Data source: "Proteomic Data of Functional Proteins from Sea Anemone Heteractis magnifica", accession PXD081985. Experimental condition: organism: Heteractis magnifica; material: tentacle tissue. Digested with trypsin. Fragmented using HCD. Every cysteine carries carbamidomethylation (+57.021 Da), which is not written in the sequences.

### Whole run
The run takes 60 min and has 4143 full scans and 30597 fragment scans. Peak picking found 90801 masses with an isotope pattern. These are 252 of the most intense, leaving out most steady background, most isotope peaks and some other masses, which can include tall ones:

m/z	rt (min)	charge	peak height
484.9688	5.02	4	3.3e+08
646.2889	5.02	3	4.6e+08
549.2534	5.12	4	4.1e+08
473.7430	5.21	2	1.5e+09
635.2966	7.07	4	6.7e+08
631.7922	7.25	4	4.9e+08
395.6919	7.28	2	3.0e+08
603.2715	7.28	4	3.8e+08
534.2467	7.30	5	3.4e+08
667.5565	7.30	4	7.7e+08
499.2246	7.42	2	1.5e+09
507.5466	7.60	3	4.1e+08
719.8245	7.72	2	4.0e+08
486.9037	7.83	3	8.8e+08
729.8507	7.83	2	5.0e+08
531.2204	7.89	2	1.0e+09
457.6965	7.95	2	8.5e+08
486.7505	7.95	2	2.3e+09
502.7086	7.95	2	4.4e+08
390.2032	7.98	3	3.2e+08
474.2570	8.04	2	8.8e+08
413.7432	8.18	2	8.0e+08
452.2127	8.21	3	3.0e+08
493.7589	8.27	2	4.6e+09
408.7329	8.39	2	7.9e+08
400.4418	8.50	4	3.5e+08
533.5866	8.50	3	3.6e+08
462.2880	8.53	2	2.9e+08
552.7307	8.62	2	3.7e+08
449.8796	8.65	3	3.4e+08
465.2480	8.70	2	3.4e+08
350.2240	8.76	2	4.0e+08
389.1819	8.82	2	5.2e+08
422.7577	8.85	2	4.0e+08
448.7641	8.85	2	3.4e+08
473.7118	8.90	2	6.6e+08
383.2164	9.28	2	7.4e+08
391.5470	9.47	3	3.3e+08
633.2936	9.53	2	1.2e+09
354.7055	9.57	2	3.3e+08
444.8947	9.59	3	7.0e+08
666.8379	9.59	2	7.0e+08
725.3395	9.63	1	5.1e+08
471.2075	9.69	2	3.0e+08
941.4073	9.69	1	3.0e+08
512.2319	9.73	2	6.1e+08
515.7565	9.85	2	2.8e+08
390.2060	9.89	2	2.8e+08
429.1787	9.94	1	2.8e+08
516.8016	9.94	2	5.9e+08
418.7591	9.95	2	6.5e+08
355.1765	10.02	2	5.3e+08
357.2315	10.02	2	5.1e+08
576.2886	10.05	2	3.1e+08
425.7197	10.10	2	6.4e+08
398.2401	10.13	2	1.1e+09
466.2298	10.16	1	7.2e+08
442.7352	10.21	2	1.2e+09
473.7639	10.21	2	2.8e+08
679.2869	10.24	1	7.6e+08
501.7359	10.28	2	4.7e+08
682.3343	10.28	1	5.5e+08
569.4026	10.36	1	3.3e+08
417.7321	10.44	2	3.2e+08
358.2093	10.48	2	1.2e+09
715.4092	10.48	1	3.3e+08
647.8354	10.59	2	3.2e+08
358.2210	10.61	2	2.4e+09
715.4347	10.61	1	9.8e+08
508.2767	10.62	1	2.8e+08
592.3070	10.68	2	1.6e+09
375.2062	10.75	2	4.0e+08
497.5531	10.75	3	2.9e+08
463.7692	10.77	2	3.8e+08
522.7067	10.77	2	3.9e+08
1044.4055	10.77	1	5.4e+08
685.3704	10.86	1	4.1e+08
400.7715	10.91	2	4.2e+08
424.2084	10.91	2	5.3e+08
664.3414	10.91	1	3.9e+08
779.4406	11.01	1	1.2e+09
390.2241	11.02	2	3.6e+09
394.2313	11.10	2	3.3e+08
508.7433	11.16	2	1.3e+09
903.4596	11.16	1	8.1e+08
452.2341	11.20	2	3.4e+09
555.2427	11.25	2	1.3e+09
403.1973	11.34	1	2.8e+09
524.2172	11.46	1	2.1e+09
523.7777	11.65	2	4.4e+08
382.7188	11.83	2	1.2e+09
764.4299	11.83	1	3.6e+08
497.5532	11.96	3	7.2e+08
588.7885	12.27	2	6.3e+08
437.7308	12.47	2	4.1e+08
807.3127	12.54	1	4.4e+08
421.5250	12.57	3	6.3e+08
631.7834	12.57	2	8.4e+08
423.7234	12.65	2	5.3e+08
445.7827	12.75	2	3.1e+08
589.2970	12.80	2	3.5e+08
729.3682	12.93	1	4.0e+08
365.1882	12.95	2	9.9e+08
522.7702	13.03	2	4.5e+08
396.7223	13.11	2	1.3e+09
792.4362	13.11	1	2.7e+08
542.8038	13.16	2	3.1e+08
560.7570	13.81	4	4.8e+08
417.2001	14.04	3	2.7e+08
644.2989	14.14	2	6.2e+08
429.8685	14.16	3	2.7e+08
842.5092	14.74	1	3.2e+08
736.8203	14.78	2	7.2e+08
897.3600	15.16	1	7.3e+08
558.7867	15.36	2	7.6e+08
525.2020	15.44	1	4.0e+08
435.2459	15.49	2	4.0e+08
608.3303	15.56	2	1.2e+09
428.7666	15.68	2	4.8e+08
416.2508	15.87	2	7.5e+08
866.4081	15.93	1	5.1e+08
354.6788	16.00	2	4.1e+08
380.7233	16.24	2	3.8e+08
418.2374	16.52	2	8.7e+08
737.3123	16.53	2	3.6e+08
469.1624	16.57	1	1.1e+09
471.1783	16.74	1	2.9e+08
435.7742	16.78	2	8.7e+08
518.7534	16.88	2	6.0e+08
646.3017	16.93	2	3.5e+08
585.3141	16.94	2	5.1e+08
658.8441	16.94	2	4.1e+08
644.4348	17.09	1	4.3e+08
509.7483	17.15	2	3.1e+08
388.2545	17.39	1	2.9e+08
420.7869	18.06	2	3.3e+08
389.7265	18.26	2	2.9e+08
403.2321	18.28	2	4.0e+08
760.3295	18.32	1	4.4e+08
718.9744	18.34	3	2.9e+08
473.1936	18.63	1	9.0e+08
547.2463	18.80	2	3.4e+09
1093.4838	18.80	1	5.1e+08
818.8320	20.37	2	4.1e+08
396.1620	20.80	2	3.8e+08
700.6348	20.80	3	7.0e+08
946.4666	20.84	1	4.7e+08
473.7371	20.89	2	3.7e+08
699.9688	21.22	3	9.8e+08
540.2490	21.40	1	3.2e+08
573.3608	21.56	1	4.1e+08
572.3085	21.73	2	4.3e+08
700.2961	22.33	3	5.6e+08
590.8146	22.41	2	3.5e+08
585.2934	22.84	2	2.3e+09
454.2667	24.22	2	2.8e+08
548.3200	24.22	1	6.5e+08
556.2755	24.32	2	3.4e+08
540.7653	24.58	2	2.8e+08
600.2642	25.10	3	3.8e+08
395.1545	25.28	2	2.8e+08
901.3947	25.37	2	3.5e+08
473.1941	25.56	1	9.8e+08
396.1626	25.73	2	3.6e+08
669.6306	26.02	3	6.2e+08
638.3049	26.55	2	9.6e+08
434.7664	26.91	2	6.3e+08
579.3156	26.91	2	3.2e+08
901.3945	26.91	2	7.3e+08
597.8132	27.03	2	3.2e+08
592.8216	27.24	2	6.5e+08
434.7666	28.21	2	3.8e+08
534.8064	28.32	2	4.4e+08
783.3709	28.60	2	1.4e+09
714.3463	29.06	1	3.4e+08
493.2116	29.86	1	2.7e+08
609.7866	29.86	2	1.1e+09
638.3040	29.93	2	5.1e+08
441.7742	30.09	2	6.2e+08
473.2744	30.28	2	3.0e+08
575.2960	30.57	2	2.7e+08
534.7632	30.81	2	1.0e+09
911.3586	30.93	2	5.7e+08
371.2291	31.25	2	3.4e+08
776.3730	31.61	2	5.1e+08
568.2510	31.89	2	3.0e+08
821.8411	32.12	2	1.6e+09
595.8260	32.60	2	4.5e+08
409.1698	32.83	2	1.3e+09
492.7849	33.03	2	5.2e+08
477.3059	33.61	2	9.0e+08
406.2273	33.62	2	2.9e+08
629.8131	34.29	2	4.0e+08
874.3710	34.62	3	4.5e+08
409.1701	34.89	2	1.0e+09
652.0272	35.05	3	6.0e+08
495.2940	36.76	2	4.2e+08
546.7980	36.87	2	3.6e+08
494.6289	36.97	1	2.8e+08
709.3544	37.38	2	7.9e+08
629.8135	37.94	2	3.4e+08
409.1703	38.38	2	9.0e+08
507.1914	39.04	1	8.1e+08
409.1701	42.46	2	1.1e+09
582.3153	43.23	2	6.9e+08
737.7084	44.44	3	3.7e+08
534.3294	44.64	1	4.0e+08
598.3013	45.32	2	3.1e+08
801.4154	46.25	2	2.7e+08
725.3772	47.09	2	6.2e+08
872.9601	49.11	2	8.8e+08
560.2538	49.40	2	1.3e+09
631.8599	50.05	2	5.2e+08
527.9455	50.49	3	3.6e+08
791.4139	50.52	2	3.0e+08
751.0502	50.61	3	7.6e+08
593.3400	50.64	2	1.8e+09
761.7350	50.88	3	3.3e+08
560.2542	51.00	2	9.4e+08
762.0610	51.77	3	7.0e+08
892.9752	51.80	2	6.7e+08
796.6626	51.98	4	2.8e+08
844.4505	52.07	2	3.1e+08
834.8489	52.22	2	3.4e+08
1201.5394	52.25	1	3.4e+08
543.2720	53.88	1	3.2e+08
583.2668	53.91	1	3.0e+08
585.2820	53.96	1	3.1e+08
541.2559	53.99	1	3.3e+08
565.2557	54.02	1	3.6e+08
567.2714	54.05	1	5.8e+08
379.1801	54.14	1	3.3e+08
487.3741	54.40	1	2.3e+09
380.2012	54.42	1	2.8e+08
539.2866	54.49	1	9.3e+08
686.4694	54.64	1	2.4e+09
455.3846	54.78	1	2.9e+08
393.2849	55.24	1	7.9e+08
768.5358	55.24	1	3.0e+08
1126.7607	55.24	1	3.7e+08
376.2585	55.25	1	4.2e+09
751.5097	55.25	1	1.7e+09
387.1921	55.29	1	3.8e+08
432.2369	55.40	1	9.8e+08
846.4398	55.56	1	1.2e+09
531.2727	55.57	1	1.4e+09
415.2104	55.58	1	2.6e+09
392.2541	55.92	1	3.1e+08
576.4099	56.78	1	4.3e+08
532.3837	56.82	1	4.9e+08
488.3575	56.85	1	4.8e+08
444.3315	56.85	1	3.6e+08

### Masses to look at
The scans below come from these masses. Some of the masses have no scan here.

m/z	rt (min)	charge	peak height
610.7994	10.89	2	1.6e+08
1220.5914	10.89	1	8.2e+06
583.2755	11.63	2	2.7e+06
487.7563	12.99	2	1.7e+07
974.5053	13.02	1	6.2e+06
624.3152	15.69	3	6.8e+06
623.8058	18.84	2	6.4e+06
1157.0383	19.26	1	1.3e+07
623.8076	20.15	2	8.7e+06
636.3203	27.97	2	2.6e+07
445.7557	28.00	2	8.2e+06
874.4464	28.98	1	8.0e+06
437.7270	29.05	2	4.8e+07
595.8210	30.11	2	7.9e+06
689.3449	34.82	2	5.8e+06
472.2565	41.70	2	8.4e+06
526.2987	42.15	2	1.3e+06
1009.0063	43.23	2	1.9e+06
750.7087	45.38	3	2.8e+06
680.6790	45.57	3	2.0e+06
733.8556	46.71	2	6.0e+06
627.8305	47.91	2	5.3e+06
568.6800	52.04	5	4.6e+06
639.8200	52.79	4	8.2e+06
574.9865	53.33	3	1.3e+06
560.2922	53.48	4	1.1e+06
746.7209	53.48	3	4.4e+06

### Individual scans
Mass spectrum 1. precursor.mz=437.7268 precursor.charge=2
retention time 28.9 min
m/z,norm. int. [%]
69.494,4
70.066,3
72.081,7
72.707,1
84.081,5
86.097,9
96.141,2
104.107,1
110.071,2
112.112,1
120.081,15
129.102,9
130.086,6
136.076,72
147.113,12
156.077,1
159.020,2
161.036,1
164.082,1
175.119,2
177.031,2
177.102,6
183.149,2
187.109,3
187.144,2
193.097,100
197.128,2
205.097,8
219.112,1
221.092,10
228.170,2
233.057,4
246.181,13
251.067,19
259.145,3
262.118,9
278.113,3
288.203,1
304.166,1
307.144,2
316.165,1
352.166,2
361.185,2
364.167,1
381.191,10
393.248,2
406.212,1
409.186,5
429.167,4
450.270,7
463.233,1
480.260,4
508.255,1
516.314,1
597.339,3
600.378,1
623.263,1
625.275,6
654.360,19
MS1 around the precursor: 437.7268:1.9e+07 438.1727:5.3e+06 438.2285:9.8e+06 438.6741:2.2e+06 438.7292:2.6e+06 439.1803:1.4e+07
Candidates:
1. GYGFGFVK - 0.99
Explained peaks:
* 72.081 = V immonium
* 84.081 = K-NH3 immonium
* 120.081 = F immonium
* 129.102 = y(1)-H2O
* 130.086 = y(1)-NH3
* 136.076 = Y immonium
* 147.113 = y(1)
* 177.102 = int GF-CO
* 193.097 = a(2)
* 205.097 = int GF
* 221.092 = b(2)
* 228.170 = y(2)-H2O
* 246.181 = y(2)
* 262.118 = int GFG
* 278.113 = b(3)
* 304.166 = int GFV
* 352.166 = int FGF
* 393.248 = y(3)
* 409.186 = int GFGF
* 450.270 = y(4)
* 597.339 = y(5)
* 654.360 = y(6)

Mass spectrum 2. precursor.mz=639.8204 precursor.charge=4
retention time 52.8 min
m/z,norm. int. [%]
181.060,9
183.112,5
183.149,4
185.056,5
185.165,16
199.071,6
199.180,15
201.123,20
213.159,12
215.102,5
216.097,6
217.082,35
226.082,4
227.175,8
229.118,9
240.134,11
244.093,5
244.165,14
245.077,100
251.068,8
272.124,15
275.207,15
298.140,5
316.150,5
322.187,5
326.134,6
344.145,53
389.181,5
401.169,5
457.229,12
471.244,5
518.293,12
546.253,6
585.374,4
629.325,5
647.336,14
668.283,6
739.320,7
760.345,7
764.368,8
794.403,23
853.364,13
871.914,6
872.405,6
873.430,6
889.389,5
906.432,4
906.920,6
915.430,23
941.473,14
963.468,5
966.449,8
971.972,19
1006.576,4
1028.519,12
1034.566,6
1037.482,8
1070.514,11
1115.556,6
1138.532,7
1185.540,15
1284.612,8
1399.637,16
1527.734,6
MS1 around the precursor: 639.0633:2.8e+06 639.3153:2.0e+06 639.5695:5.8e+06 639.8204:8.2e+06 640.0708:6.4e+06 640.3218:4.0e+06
Candidates:
1. GVDEVLLSSQKDVDEFFENEKK via the M+1 peak - 0.99
Explained peaks:
* 272.124 = b(3)
* 275.207 = y(2)
* 326.134 = int VDE-H2O
* 344.145 = int VDE
* 401.169 = b(4)
* 457.229 = int DEVL
* 471.244 = y(7)++
* 518.293 = y(4)
* 629.325 = y(5)-H2O
* 647.336 = y(5)
* 764.368 = y(12)++
* 794.403 = y(6)
* 871.914 = y(14)++
* 906.432 = y(15)-H2O++
* 906.920 = y(15)-NH3++
* 915.430 = y(15)++
* 941.473 = y(7)
* 963.468 = y(16)-NH3++
* 971.972 = y(16)++
* 1028.519 = b(10)
* 1070.514 = y(8)
* 1185.540 = y(9)
* 1284.612 = y(10)
* 1399.637 = y(11)
* 1527.734 = y(12)

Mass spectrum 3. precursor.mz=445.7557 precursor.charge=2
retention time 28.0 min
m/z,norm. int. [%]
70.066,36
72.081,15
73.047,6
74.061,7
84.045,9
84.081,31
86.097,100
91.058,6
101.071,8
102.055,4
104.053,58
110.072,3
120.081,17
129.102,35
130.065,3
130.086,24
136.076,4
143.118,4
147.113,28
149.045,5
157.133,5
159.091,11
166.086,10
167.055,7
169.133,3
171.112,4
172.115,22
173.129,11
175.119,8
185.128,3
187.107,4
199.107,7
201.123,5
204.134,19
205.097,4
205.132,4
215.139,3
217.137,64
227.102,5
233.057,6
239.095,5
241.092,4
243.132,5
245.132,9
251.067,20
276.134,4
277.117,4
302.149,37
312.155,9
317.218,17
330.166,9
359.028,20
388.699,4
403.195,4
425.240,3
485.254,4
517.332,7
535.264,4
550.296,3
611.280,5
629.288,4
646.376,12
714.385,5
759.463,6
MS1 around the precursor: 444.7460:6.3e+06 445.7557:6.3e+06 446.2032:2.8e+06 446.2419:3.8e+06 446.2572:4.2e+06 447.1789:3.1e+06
Candidates:
1. MLESILGK - 0.99
Explained peaks:
* 84.045 = E-H2O immonium
* 84.081 = K-NH3 immonium
* 86.097 = L/I immonium
* 102.055 = E immonium
* 104.053 = M immonium
* 129.102 = y(1)-H2O
* 130.086 = y(1)-NH3
* 143.118 = int LG-CO
* 147.113 = y(1)
* 171.112 = int LG
* 173.129 = int SI-CO
* 187.107 = y(2)-NH3
* 201.123 = int SI
* 204.134 = y(2)
* 215.139 = int LE-CO
* 217.137 = a(2)
* 243.132 = int LE
* 245.132 = b(2)
* 312.155 = int LES-H2O
* 317.218 = y(3)
* 330.166 = int LES
* 517.332 = y(5)
* 646.376 = y(6)
* 759.463 = y(7)

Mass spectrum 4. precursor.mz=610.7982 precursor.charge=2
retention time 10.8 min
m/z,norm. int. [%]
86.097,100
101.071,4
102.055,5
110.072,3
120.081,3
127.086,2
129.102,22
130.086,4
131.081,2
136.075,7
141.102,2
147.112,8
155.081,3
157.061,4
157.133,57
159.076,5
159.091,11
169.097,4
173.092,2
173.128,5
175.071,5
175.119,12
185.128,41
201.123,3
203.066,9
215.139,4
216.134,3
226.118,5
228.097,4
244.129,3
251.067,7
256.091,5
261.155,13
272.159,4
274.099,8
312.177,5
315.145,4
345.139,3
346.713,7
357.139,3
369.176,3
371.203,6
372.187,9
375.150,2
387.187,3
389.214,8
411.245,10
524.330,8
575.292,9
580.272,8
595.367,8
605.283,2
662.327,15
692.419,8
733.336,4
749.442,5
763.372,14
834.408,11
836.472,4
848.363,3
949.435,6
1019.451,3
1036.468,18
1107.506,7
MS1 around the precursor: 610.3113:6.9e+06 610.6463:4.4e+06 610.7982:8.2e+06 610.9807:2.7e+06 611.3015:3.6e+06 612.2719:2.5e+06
Candidates:
1. LASDATSWQNK - 0.99
Explained peaks:
* 86.097 = L/I immonium
* 101.071 = Q immonium
* 129.102 = y(1)-H2O
* 130.086 = y(1)-NH3
* 131.081 = int AS-CO
* 147.112 = y(1)
* 155.081 = int AT-H2O
* 157.133 = a(2)
* 159.076 = int AS
* 159.091 = W immonium
* 173.092 = int AT
* 175.071 = int SD-CO
* 185.128 = b(2)
* 203.066 = int SD
* 244.129 = y(2)-NH3
* 261.155 = y(2)
* 272.159 = b(3)
* 315.145 = int WQ
* 345.139 = int ASDA
* 369.176 = b(4)-H2O
* 371.203 = y(3)-H2O
* 372.187 = y(3)-NH3
* 375.150 = int SDAT
* 387.187 = b(4)
* 389.214 = y(3)
* 575.292 = y(4)
* 662.327 = y(5)
* 763.372 = y(6)
* 834.408 = y(7)
* 949.435 = y(8)
* 1036.468 = y(9)
* 1107.506 = y(10)

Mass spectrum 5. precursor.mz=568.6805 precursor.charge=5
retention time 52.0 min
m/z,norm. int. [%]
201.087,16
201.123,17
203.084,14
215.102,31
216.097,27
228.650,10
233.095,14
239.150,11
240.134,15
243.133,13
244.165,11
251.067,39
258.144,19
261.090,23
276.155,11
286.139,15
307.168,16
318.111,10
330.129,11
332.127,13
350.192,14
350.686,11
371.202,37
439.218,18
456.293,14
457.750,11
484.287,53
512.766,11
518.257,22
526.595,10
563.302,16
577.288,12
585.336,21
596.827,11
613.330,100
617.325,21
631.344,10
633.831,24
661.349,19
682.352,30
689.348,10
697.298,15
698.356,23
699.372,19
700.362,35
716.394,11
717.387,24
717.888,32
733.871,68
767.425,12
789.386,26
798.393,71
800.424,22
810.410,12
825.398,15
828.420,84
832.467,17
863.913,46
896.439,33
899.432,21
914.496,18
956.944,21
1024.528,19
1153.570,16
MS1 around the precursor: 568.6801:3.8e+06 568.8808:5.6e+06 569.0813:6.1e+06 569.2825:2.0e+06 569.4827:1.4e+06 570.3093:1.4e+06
Candidates:
1. VRDLESQVDAM[Oxidation]EAE[Methyl]LENAKLEYEK - 0.10
2. VRDLESQVDAM[Oxidation]EAELE[Methyl]NAKLEYEK - 0.10
3. VRDLESQVDAM[Oxidation]E[Methyl]AELENAKLEYEK - 0.10
4. VRDLESQVDAM[Oxidation]EAELENAKLE[Methyl]YEK - 0.10
Explained peaks for the leading candidate:
* 239.150 = b(2)-NH3
* 258.144 = y(2)-H2O
* 276.155 = y(2)
* 286.139 = int VDA
* 307.168 = b(5)++
* 350.686 = b(6)++
* 371.202 = b(3)
* 439.218 = y(3)
* 456.293 = a(4)
* 484.287 = b(4)
* 585.336 = a(5)
* 613.330 = b(5)
* 682.352 = b(6)-H2O
* 700.362 = b(6)
* 800.424 = a(7)
* 810.410 = b(7)-H2O
* 828.420 = b(7)
* 863.913 = y(14)++
* 899.432 = y(15)++
* 956.944 = y(16)++

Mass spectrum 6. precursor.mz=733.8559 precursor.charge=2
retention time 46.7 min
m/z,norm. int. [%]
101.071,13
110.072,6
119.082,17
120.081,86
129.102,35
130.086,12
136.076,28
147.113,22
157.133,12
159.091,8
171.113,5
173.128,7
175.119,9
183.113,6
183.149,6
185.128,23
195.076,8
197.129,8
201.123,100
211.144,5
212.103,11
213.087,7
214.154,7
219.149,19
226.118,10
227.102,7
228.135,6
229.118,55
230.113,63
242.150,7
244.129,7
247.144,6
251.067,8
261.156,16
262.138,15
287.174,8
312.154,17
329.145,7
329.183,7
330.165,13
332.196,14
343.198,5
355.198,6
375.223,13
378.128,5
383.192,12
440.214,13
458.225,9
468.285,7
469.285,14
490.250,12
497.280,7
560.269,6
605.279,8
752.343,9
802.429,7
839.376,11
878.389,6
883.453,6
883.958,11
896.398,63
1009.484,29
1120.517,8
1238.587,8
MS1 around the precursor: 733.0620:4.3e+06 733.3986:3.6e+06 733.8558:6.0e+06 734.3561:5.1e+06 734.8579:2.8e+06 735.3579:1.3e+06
Candidates:
1. DITQIGSFDDLDK - 0.99
Explained peaks:
* 101.071 = Q immonium
* 120.081 = F immonium
* 129.102 = y(1)-H2O
* 130.086 = y(1)-NH3
* 147.113 = y(1)
* 171.113 = int IG
* 201.123 = a(2)
* 212.103 = int TQ-H2O
* 214.154 = int QI-CO
* 229.118 = b(2)
* 230.113 = int TQ
* 242.150 = int QI
* 244.129 = y(2)-H2O
* 262.138 = y(2)
* 312.154 = b(3)-H2O
* 330.165 = b(3)
* 343.198 = int ITQ
* 375.223 = y(3)
* 378.128 = int FDD
* 440.214 = b(4)-H2O
* 458.225 = b(4)
* 490.250 = y(4)
* 560.269 = y(10)-H2O++
* 605.279 = y(5)
* 752.343 = y(6)
* 839.376 = y(7)
* 878.389 = y(8)-H2O
* 896.398 = y(8)
* 1009.484 = y(9)
* 1120.517 = y(10)-NH3
* 1238.587 = y(11)

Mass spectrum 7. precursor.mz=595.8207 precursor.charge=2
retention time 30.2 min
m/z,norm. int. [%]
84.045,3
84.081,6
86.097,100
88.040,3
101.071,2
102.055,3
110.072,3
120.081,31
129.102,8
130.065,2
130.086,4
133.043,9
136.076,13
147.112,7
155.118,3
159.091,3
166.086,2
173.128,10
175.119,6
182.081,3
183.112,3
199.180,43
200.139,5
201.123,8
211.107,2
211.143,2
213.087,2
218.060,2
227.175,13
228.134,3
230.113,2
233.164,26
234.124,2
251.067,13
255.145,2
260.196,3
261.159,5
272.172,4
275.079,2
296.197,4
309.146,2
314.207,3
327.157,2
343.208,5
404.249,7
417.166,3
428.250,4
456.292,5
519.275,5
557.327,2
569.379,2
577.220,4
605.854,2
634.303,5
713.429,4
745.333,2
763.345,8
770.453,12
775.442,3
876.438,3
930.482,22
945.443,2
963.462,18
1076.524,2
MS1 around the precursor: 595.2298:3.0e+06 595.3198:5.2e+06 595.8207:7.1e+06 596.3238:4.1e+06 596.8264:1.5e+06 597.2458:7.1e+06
Candidates:
1. LLSLEDDGSLK via the M+1 peak - 0.99
Explained peaks:
* 84.045 = E-H2O immonium
* 84.081 = K-NH3 immonium
* 86.097 = L/I immonium
* 88.040 = D immonium
* 102.055 = E immonium
* 129.102 = y(1)-H2O
* 130.086 = y(1)-NH3
* 147.112 = y(1)
* 173.128 = int LS-CO
* 183.112 = int LS-H2O
* 199.180 = a(2)
* 201.123 = int LS
* 227.175 = b(2)
* 260.196 = y(2)
* 296.197 = b(3)-H2O
* 314.207 = b(3)
* 404.249 = y(4)
* 519.275 = y(5)
* 634.303 = y(6)
* 745.333 = y(7)-H2O
* 763.345 = y(7)
* 945.443 = y(9)-H2O
* 963.462 = y(9)

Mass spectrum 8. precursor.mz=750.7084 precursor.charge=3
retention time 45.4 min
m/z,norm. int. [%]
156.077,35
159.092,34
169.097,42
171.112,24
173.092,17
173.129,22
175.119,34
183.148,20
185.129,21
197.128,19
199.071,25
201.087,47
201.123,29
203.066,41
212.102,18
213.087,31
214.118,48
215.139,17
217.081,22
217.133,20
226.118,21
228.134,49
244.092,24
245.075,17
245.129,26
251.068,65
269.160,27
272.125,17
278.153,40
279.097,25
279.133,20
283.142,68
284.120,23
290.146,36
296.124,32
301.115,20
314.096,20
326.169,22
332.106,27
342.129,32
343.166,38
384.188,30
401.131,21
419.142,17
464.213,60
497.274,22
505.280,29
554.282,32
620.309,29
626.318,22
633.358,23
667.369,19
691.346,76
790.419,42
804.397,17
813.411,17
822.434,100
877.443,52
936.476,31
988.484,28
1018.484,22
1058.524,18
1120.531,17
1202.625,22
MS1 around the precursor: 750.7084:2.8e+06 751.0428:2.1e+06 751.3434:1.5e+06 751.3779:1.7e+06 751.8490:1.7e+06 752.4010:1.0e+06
Candidates:
1. AAAEVNKEFGLDQSVADNIMK - 0.99
Explained peaks:
* 214.118 = b(3)
* 272.125 = int AAE
* 278.153 = y(2)
* 301.115 = int ADN
* 343.166 = b(4)
* 505.280 = y(4)
* 620.309 = y(5)
* 691.346 = y(6)
* 790.419 = y(7)
* 813.411 = b(8)
* 877.443 = y(8)
* 988.484 = y(9)-NH3
* 1120.531 = y(10)

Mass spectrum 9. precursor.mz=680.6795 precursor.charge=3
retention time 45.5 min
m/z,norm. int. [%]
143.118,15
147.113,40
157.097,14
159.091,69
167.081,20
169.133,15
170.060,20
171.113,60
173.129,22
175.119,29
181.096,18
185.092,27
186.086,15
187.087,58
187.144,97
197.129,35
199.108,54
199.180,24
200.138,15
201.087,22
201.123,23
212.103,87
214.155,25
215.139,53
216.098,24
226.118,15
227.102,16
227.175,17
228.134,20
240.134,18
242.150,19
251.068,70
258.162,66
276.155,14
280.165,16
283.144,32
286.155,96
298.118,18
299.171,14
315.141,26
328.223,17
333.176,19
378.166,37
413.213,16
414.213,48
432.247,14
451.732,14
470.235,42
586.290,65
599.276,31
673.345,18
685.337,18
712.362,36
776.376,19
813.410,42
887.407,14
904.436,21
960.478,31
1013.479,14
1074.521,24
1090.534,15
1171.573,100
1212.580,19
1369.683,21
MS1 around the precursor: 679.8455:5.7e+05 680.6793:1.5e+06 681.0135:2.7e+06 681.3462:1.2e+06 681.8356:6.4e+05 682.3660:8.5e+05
Candidates:
1. VWQLGSPTPNFTLEGHEK - 0.99
Explained peaks:
* 147.113 = y(1)
* 159.091 = W immonium
* 258.162 = a(2)
* 276.155 = y(2)
* 286.155 = b(2)
* 299.171 = int QLG
* 413.213 = y(3)
* 414.213 = b(3)
* 470.235 = y(4)
* 586.290 = y(10)++
* 599.276 = y(5)
* 685.337 = y(12)++
* 712.362 = y(6)
* 813.410 = y(7)
* 960.478 = y(8)
* 1074.521 = y(9)
* 1171.573 = y(10)
* 1369.683 = y(12)

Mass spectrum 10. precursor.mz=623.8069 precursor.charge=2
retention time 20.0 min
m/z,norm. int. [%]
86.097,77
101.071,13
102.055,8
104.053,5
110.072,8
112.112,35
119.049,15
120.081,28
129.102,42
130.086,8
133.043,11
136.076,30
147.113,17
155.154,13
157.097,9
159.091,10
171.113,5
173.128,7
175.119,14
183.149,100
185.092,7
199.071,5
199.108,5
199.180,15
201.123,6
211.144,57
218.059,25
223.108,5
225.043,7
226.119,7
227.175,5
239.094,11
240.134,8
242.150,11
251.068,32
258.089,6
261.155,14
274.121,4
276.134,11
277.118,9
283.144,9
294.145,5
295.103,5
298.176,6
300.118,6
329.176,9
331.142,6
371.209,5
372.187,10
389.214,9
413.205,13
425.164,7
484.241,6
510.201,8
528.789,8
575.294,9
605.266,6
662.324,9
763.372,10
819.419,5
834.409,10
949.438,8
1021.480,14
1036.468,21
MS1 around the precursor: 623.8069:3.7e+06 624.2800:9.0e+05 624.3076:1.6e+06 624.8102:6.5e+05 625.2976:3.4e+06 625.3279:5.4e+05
Against scan 4, this peptide measures about 26.02 Da heavier. Recurring here: that scan's y(2), y(3), y(4), y(5), y(6), y(7), y(8) and y(9). Moved by the same mass: that scan's b(2) to 211.144, b(3) to 298.176, b(4) to 413.205.
Candidates:
1. [Delta:H(2)C(2)]-LASDATSWQNK - 0.85
Explained peaks:
* 86.097 = L/I immonium
* 101.071 = Q immonium
* 112.112 = a(1)
* 129.102 = y(1)-H2O
* 130.086 = y(1)-NH3
* 147.113 = y(1)
* 159.091 = W immonium
* 183.149 = a(2)
* 211.144 = b(2)
* 261.155 = y(2)
* 298.176 = b(3)
* 372.187 = y(3)-NH3
* 389.214 = y(3)
* 413.205 = b(4)
* 484.241 = b(5)
* 575.294 = y(4)
* 662.324 = y(5)
* 763.372 = y(6)
* 834.409 = y(7)
* 949.438 = y(8)
* 1036.468 = y(9)

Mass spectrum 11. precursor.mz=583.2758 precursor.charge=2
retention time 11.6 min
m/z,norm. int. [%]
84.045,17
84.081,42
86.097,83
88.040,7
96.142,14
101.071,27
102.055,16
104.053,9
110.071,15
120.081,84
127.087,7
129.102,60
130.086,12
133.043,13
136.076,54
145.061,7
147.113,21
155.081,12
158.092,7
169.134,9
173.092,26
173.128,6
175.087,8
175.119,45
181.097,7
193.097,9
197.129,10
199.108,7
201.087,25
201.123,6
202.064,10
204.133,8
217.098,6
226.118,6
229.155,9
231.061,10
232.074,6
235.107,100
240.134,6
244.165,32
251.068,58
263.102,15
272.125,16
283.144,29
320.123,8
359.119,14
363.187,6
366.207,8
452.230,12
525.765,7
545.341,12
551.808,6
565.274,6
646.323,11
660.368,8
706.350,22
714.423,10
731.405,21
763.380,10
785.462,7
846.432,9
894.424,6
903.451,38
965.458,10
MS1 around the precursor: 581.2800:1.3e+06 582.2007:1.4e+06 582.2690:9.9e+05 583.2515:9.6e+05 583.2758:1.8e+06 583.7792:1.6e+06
Candidates:
1. DFGDADEIKR - 0.99
Explained peaks:
* 84.045 = E-H2O immonium
* 84.081 = K-NH3 immonium
* 86.097 = L/I immonium
* 88.040 = a(1)
* 102.055 = E immonium
* 120.081 = F immonium
* 158.092 = y(1)-NH3
* 175.119 = y(1)
* 235.107 = a(2)
* 263.102 = b(2)
* 320.123 = b(3)
* 359.119 = int GDAD
* 366.207 = y(6)++
* 452.230 = y(8)++
* 525.765 = y(9)++
* 545.341 = y(4)
* 660.368 = y(5)
* 731.405 = y(6)
* 846.432 = y(7)
* 903.451 = y(8)

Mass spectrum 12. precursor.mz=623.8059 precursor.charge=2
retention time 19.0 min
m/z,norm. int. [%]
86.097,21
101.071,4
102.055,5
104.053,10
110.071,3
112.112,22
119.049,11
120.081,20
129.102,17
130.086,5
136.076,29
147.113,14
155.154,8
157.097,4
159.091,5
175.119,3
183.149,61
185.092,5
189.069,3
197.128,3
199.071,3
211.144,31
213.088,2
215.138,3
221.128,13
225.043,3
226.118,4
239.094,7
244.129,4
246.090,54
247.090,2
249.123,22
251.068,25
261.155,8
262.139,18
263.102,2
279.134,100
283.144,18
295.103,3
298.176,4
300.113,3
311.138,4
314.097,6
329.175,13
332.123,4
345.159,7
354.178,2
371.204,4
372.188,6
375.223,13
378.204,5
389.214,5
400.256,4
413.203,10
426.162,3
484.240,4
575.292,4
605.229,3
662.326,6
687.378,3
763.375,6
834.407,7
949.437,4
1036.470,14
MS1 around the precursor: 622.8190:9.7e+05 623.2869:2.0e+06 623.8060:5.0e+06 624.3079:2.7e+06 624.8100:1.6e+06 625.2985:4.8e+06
The same precursor as scan 10. The peaks in common include scan 10's y(2), y(3), y(4), y(5), y(6), y(7), y(8) and y(9).
Candidates:
1. [Delta:H(2)C(2)]-LASDATSWQNK - 0.85
Explained peaks:
* 86.097 = L/I immonium
* 101.071 = Q immonium
* 112.112 = a(1)
* 129.102 = y(1)-H2O
* 130.086 = y(1)-NH3
* 147.113 = y(1)
* 159.091 = W immonium
* 183.149 = a(2)
* 211.144 = b(2)
* 244.129 = y(2)-NH3
* 261.155 = y(2)
* 298.176 = b(3)
* 371.204 = y(3)-H2O
* 372.188 = y(3)-NH3
* 389.214 = y(3)
* 413.203 = b(4)
* 484.240 = b(5)
* 575.292 = y(4)
* 662.326 = y(5)
* 763.375 = y(6)
* 834.407 = y(7)
* 949.437 = y(8)
* 1036.470 = y(9)

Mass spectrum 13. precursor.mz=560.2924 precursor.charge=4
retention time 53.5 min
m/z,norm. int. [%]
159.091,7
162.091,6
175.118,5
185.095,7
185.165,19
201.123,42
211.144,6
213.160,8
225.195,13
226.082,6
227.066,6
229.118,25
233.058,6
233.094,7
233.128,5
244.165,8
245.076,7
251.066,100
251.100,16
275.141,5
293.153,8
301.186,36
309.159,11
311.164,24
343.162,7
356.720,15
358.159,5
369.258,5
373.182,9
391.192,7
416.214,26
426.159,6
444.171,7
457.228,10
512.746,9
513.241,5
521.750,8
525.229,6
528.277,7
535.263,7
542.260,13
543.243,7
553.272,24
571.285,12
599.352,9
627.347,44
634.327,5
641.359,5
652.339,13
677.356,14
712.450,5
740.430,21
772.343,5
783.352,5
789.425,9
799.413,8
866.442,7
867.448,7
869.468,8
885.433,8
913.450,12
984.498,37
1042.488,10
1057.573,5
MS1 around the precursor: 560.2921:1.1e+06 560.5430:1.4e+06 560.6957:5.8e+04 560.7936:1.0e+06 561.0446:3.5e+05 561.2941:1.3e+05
Candidates:
1. VLREELEDIVENFVHN[Deamidated]GPK - 0.99
Explained peaks:
* 185.095 = y(5)+++
* 185.165 = a(2)
* 201.123 = int DI-CO
* 213.160 = b(2)
* 227.066 = int ED-H2O
* 229.118 = int DI
* 244.165 = y(2)
* 245.076 = int ED
* 301.186 = y(3)
* 343.162 = int VEN
* 358.159 = int LED
* 369.258 = b(3)
* 416.214 = y(4)
* 457.228 = y(8)++
* 512.746 = y(9)-H2O++
* 513.241 = y(9)-NH3++
* 521.750 = y(9)++
* 528.277 = int LREE
* 553.272 = y(5)
* 571.285 = y(10)++
* 599.352 = a(5)
* 627.347 = b(5)
* 652.339 = y(6)
* 740.430 = b(6)
* 799.413 = y(7)
* 869.468 = b(7)
* 913.450 = y(8)
* 984.498 = b(8)
* 1042.488 = y(9)

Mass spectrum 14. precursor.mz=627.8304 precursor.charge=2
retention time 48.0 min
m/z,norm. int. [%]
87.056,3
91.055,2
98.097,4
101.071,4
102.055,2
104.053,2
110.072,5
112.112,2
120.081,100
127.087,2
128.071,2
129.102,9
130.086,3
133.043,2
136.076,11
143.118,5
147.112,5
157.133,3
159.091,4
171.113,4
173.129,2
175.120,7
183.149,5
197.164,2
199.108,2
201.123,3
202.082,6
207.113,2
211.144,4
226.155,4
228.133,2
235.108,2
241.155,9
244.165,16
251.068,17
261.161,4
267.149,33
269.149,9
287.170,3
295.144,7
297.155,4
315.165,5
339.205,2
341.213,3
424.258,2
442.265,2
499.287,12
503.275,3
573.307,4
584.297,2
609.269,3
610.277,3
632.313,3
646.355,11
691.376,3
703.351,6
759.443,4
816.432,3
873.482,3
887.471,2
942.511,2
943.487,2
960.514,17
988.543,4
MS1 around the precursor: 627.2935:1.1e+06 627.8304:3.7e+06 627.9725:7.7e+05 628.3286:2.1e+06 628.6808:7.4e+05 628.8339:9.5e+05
Candidates:
1. FFSNLFGPTPK - 0.99
Explained peaks:
* 87.056 = N immonium
* 120.081 = F immonium
* 129.102 = y(1)-H2O
* 130.086 = y(1)-NH3
* 147.112 = y(1)
* 171.113 = int PT-CO
* 199.108 = int PT
* 202.082 = int SN
* 207.113 = int FS-CO
* 226.155 = y(2)-H2O
* 228.133 = int NL
* 235.108 = int FS
* 244.165 = y(2)
* 261.161 = int LF
* 267.149 = a(2)
* 295.144 = b(2)
* 315.165 = y(6)-NH3++
* 424.258 = y(4)-H2O
* 442.265 = y(4)
* 499.287 = y(5)
* 646.355 = y(6)
* 759.443 = y(7)
* 873.482 = y(8)
* 942.511 = y(9)-H2O
* 943.487 = y(9)-NH3
* 960.514 = y(9)

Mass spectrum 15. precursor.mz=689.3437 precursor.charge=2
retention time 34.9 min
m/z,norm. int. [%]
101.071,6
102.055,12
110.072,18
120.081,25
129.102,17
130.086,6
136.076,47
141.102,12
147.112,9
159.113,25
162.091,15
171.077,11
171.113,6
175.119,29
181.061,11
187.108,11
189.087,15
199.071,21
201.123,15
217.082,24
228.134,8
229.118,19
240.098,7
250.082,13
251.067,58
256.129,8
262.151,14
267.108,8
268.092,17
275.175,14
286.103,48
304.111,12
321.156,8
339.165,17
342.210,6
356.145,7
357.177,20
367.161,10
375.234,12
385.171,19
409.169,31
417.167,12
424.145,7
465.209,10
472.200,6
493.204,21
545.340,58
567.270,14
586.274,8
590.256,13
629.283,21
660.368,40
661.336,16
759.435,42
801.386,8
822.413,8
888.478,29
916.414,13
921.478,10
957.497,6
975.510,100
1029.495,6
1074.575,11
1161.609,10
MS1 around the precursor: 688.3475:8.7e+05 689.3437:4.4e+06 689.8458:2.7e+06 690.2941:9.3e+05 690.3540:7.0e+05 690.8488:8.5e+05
Candidates:
1. ESSVSEVDGLLSR - 0.99
Explained peaks:
* 102.055 = a(1)
* 159.113 = int SV-CO
* 171.113 = int GL
* 175.119 = y(1)
* 187.108 = int SV
* 189.087 = a(2)
* 199.071 = b(2)-H2O
* 201.123 = int LS
* 217.082 = b(2)
* 229.118 = int EV
* 262.151 = y(2)
* 286.103 = b(3)-H2O
* 304.111 = b(3)
* 375.234 = y(3)
* 385.171 = b(4)-H2O
* 472.200 = b(5)-H2O
* 545.340 = y(5)
* 660.368 = y(6)
* 759.435 = y(7)
* 888.478 = y(8)
* 957.497 = y(9)-H2O
* 975.510 = y(9)
* 1074.575 = y(10)
* 1161.609 = y(11)

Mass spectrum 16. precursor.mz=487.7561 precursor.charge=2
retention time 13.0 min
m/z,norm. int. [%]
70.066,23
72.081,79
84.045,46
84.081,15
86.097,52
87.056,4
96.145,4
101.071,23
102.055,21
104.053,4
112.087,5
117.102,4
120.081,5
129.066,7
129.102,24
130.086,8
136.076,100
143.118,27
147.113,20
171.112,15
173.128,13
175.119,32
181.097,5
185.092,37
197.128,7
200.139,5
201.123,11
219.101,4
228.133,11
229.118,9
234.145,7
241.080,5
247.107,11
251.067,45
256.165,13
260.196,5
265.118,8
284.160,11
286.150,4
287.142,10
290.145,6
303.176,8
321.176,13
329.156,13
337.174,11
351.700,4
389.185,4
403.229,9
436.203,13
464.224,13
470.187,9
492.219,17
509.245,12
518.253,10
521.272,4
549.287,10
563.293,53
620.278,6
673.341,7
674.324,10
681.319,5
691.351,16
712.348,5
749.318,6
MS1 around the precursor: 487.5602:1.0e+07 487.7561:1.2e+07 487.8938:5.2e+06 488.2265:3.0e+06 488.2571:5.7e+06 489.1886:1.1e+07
Candidates:
1. [Acetyl]-AAVQPYQR - 0.98
Explained peaks:
* 70.066 = P immonium
* 72.081 = V immonium
* 84.045 = Q-NH3 immonium
* 101.071 = Q immonium
* 112.087 = R-NH3 immonium
* 136.076 = Y immonium
* 175.119 = y(1)
* 185.092 = b(2)
* 256.165 = a(3)
* 284.160 = b(3)
* 286.150 = y(2)-NH3
* 303.176 = y(2)
* 563.293 = y(4)
* 674.324 = y(5)-NH3
* 691.351 = y(5)

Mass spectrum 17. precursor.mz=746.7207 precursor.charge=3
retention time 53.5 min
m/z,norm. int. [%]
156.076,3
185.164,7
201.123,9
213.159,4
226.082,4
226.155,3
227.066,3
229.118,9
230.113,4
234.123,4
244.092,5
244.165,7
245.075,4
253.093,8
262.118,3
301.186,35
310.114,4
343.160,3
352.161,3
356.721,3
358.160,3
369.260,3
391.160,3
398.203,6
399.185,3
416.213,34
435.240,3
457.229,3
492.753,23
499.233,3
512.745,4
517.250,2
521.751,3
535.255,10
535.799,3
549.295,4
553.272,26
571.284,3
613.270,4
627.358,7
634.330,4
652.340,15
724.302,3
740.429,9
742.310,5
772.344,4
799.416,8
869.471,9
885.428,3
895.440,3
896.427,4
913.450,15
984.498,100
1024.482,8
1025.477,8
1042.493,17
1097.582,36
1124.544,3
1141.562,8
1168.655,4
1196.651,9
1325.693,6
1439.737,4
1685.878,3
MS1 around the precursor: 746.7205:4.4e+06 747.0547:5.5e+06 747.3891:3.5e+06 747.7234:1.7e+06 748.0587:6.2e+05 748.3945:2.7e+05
Same neutral mass as scan 13, at another charge and at about the same time. Shared peaks include scan 13's y(4), y(5), y(6), y(8), y(8)++, y(9), y(9)++ and y(10)++.
Candidates:
1. VLREELEDIVENFVHN[Deamidated]GPK - 0.99
Explained peaks:
* 185.164 = a(2)
* 201.123 = int DI-CO
* 213.159 = b(2)
* 226.082 = int EN-H2O
* 226.155 = y(2)-H2O
* 227.066 = int ED-H2O
* 229.118 = int DI
* 234.123 = int NF-CO
* 244.092 = int EN
* 244.165 = y(2)
* 245.075 = int ED
* 253.093 = int HN[Deamidated]
* 262.118 = int NF
* 301.186 = y(3)
* 310.114 = int HN[Deamidated]G
* 343.160 = int VEN
* 352.161 = int VHN[Deamidated]
* 358.160 = int LED
* 369.260 = b(3)
* 391.160 = int ENF
* 398.203 = y(4)-H2O
* 399.185 = y(4)-NH3
* 416.213 = y(4)
* 435.240 = b(7)++
* 457.229 = y(8)++
* 492.753 = b(8)++
* 512.745 = y(9)-H2O++
* 521.751 = y(9)++
* 549.295 = b(9)++
* 553.272 = y(5)
* 571.284 = y(10)++
* 652.340 = y(6)
* 740.429 = b(6)
* 869.471 = b(7)
* 896.427 = y(8)-NH3
* 913.450 = y(8)
* 984.498 = b(8)
* 1024.482 = y(9)-H2O
* 1025.477 = y(9)-H2O isotope
* 1042.493 = y(9)
* 1097.582 = b(9)
* 1124.544 = y(10)-NH3
* 1141.562 = y(10)
* 1168.655 = a(10)
* 1196.651 = b(10)
* 1325.693 = b(11)
* 1439.737 = b(12)
* 1685.878 = b(14)

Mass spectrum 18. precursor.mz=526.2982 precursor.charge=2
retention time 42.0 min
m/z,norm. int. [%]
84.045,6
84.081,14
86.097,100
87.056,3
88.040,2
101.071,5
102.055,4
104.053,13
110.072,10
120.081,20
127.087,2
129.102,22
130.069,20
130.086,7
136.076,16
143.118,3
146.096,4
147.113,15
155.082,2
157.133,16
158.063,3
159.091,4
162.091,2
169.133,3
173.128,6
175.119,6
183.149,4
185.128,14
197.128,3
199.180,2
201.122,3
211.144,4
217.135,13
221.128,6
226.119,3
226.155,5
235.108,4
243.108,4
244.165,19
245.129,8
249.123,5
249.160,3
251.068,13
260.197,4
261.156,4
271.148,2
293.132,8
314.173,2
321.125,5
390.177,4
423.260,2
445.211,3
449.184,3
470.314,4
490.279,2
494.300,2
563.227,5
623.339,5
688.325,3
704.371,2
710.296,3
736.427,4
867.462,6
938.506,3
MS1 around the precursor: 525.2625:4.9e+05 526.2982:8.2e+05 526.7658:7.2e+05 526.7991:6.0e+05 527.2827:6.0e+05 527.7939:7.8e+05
Candidates:
1. IAMIEAYLK - 0.99
Explained peaks:
* 84.045 = E-H2O immonium
* 84.081 = K-NH3 immonium
* 86.097 = L/I immonium
* 102.055 = E immonium
* 104.053 = M immonium
* 129.102 = y(1)-H2O
* 130.086 = y(1)-NH3
* 136.076 = Y immonium
* 147.113 = y(1)
* 157.133 = a(2)
* 185.128 = b(2)
* 235.108 = int AY
* 260.197 = y(2)
* 314.173 = int IEA
* 423.260 = y(3)
* 445.211 = int AMIE
* 494.300 = y(4)
* 623.339 = y(5)
* 736.427 = y(6)
* 867.462 = y(7)
* 938.506 = y(8)

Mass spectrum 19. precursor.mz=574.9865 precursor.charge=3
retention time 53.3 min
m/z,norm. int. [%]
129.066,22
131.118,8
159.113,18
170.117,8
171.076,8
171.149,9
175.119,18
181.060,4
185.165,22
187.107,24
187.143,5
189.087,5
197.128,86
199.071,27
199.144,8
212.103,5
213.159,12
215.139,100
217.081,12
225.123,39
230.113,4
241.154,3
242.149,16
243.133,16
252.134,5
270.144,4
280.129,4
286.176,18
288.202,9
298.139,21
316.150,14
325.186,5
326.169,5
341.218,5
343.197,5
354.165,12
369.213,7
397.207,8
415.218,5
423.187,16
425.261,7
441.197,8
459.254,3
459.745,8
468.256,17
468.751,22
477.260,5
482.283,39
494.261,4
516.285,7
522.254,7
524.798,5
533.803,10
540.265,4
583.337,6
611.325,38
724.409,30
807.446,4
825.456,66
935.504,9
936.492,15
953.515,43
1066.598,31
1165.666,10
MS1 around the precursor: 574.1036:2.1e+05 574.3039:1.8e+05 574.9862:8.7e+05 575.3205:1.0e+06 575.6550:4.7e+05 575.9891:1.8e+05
Candidates:
1. EIESVVLQTLEGHLR - 0.99
Explained peaks:
* 159.113 = int SV-CO
* 171.149 = int VV-CO
* 175.119 = y(1)
* 185.165 = int VL-CO
* 187.107 = int SV
* 189.087 = int ES-CO
* 199.071 = int ES-H2O
* 199.144 = int VV
* 212.103 = int QT-H2O
* 213.159 = int VL
* 215.139 = a(2)
* 217.081 = int ES
* 225.123 = b(2)-H2O
* 230.113 = int QT
* 242.149 = int LQ
* 243.133 = b(2)
* 286.176 = int SVV
* 288.202 = y(2)
* 298.139 = int ESV-H2O
* 316.150 = int ESV
* 325.186 = int LQT-H2O
* 341.218 = int VLQ
* 343.197 = int LQT
* 354.165 = b(3)-H2O
* 415.218 = int ESVV
* 425.261 = y(3)
* 441.197 = b(4)-H2O
* 468.256 = y(8)-H2O++
* 468.751 = y(8)-NH3++
* 477.260 = y(8)++
* 482.283 = y(4)
* 524.798 = y(9)-H2O++
* 533.803 = y(9)++
* 540.265 = b(5)-H2O
* 583.337 = y(10)++
* 611.325 = y(5)
* 724.409 = y(6)
* 807.446 = y(7)-H2O
* 825.456 = y(7)
* 935.504 = y(8)-H2O
* 936.492 = y(8)-NH3
* 953.515 = y(8)
* 1066.598 = y(9)
* 1165.666 = y(10)

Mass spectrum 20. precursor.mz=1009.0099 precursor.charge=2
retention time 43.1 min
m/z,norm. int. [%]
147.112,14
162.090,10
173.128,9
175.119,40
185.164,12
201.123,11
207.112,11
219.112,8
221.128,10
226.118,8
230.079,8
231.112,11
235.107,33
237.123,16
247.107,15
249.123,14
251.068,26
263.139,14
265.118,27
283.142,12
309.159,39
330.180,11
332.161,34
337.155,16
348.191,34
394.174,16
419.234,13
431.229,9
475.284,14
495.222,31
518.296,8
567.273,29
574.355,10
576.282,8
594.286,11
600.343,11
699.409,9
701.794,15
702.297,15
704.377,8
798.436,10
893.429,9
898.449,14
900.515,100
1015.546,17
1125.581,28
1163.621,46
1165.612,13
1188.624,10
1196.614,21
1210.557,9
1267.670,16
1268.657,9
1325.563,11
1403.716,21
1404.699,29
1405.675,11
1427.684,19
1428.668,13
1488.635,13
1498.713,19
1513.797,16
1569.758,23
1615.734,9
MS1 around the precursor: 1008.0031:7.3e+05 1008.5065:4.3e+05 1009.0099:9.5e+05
Candidates:
1. YTFTVSETADPGATVQSIK via the M+2 peak - 0.90
Explained peaks:
* 147.112 = y(1)
* 226.118 = int PGA
* 237.123 = a(2)
* 247.107 = b(2)-H2O
* 265.118 = b(2)
* 330.180 = int FTV-H2O
* 348.191 = int FTV
* 394.174 = b(3)-H2O
* 475.284 = y(4)
* 495.222 = b(4)-H2O
* 574.355 = y(5)
* 594.286 = b(5)-H2O
* 900.515 = y(9)
* 1015.546 = y(10)
* 1403.716 = y(14)

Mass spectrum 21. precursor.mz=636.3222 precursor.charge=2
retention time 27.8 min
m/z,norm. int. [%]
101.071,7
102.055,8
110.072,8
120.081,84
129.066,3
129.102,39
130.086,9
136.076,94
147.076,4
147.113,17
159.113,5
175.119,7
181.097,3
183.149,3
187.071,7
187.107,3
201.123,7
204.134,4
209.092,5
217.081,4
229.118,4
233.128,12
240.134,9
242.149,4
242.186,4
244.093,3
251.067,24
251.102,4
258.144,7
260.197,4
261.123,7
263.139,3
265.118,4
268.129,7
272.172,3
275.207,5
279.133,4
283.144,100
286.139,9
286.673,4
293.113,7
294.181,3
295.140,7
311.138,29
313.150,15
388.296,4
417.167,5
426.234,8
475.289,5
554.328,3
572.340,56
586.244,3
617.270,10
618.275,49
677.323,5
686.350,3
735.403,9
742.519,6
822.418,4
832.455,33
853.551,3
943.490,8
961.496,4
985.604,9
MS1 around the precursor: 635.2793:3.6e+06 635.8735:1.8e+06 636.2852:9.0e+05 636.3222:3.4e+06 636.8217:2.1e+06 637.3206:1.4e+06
Candidates:
1. FYEPYPSQLK - 0.99
Explained peaks:
* 101.071 = Q immonium
* 102.055 = E immonium
* 120.081 = F immonium
* 129.102 = y(1)-H2O
* 130.086 = y(1)-NH3
* 136.076 = Y immonium
* 147.113 = y(1)
* 233.128 = int PY-CO
* 242.149 = int QL
* 242.186 = y(2)-H2O
* 260.197 = y(2)
* 261.123 = int PY
* 265.118 = int YE-CO
* 283.144 = a(2)
* 286.673 = y(5)++
* 293.113 = int YE
* 295.140 = int PSQ-H2O
* 311.138 = b(2)
* 313.150 = int PSQ
* 426.234 = int PSQL
* 475.289 = y(4)
* 554.328 = y(5)-H2O
* 572.340 = y(5)
* 686.350 = int PYPSQL
* 735.403 = y(6)
* 832.455 = y(7)
* 943.490 = y(8)-H2O
* 961.496 = y(8)

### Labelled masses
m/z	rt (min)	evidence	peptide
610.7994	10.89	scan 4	LASDATSWQNK
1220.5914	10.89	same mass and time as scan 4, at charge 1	LASDATSWQNK
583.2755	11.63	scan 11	DFGDADEIKR
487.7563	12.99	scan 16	[Acetyl]-AAVQPYQR
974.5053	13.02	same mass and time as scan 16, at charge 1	[Acetyl]-AAVQPYQR
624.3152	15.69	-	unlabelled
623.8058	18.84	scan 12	[Delta:H(2)C(2)]-LASDATSWQNK
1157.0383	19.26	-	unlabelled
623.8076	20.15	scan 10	[Delta:H(2)C(2)]-LASDATSWQNK
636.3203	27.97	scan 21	FYEPYPSQLK
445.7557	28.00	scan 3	MLESILGK
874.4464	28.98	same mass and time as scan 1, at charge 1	GYGFGFVK
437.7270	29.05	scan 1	GYGFGFVK
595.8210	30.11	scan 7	LLSLEDDGSLK via the M+1 peak
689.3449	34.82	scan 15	ESSVSEVDGLLSR
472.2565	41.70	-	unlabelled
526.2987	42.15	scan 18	IAMIEAYLK
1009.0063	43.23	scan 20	YTFTVSETADPGATVQSIK via the M+2 peak
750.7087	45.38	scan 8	AAAEVNKEFGLDQSVADNIMK
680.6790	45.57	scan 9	VWQLGSPTPNFTLEGHEK
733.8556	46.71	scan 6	DITQIGSFDDLDK
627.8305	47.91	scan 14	FFSNLFGPTPK
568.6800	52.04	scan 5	VRDLESQVDAM[Oxidation]EAE[Methyl]LENAKLEYEK (only a guess)
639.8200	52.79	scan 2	GVDEVLLSSQKDVDEFFENEKK via the M+1 peak
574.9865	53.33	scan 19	EIESVVLQTLEGHLR
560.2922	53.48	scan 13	VLREELEDIVENFVHN[Deamidated]GPK
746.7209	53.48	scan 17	VLREELEDIVENFVHN[Deamidated]GPK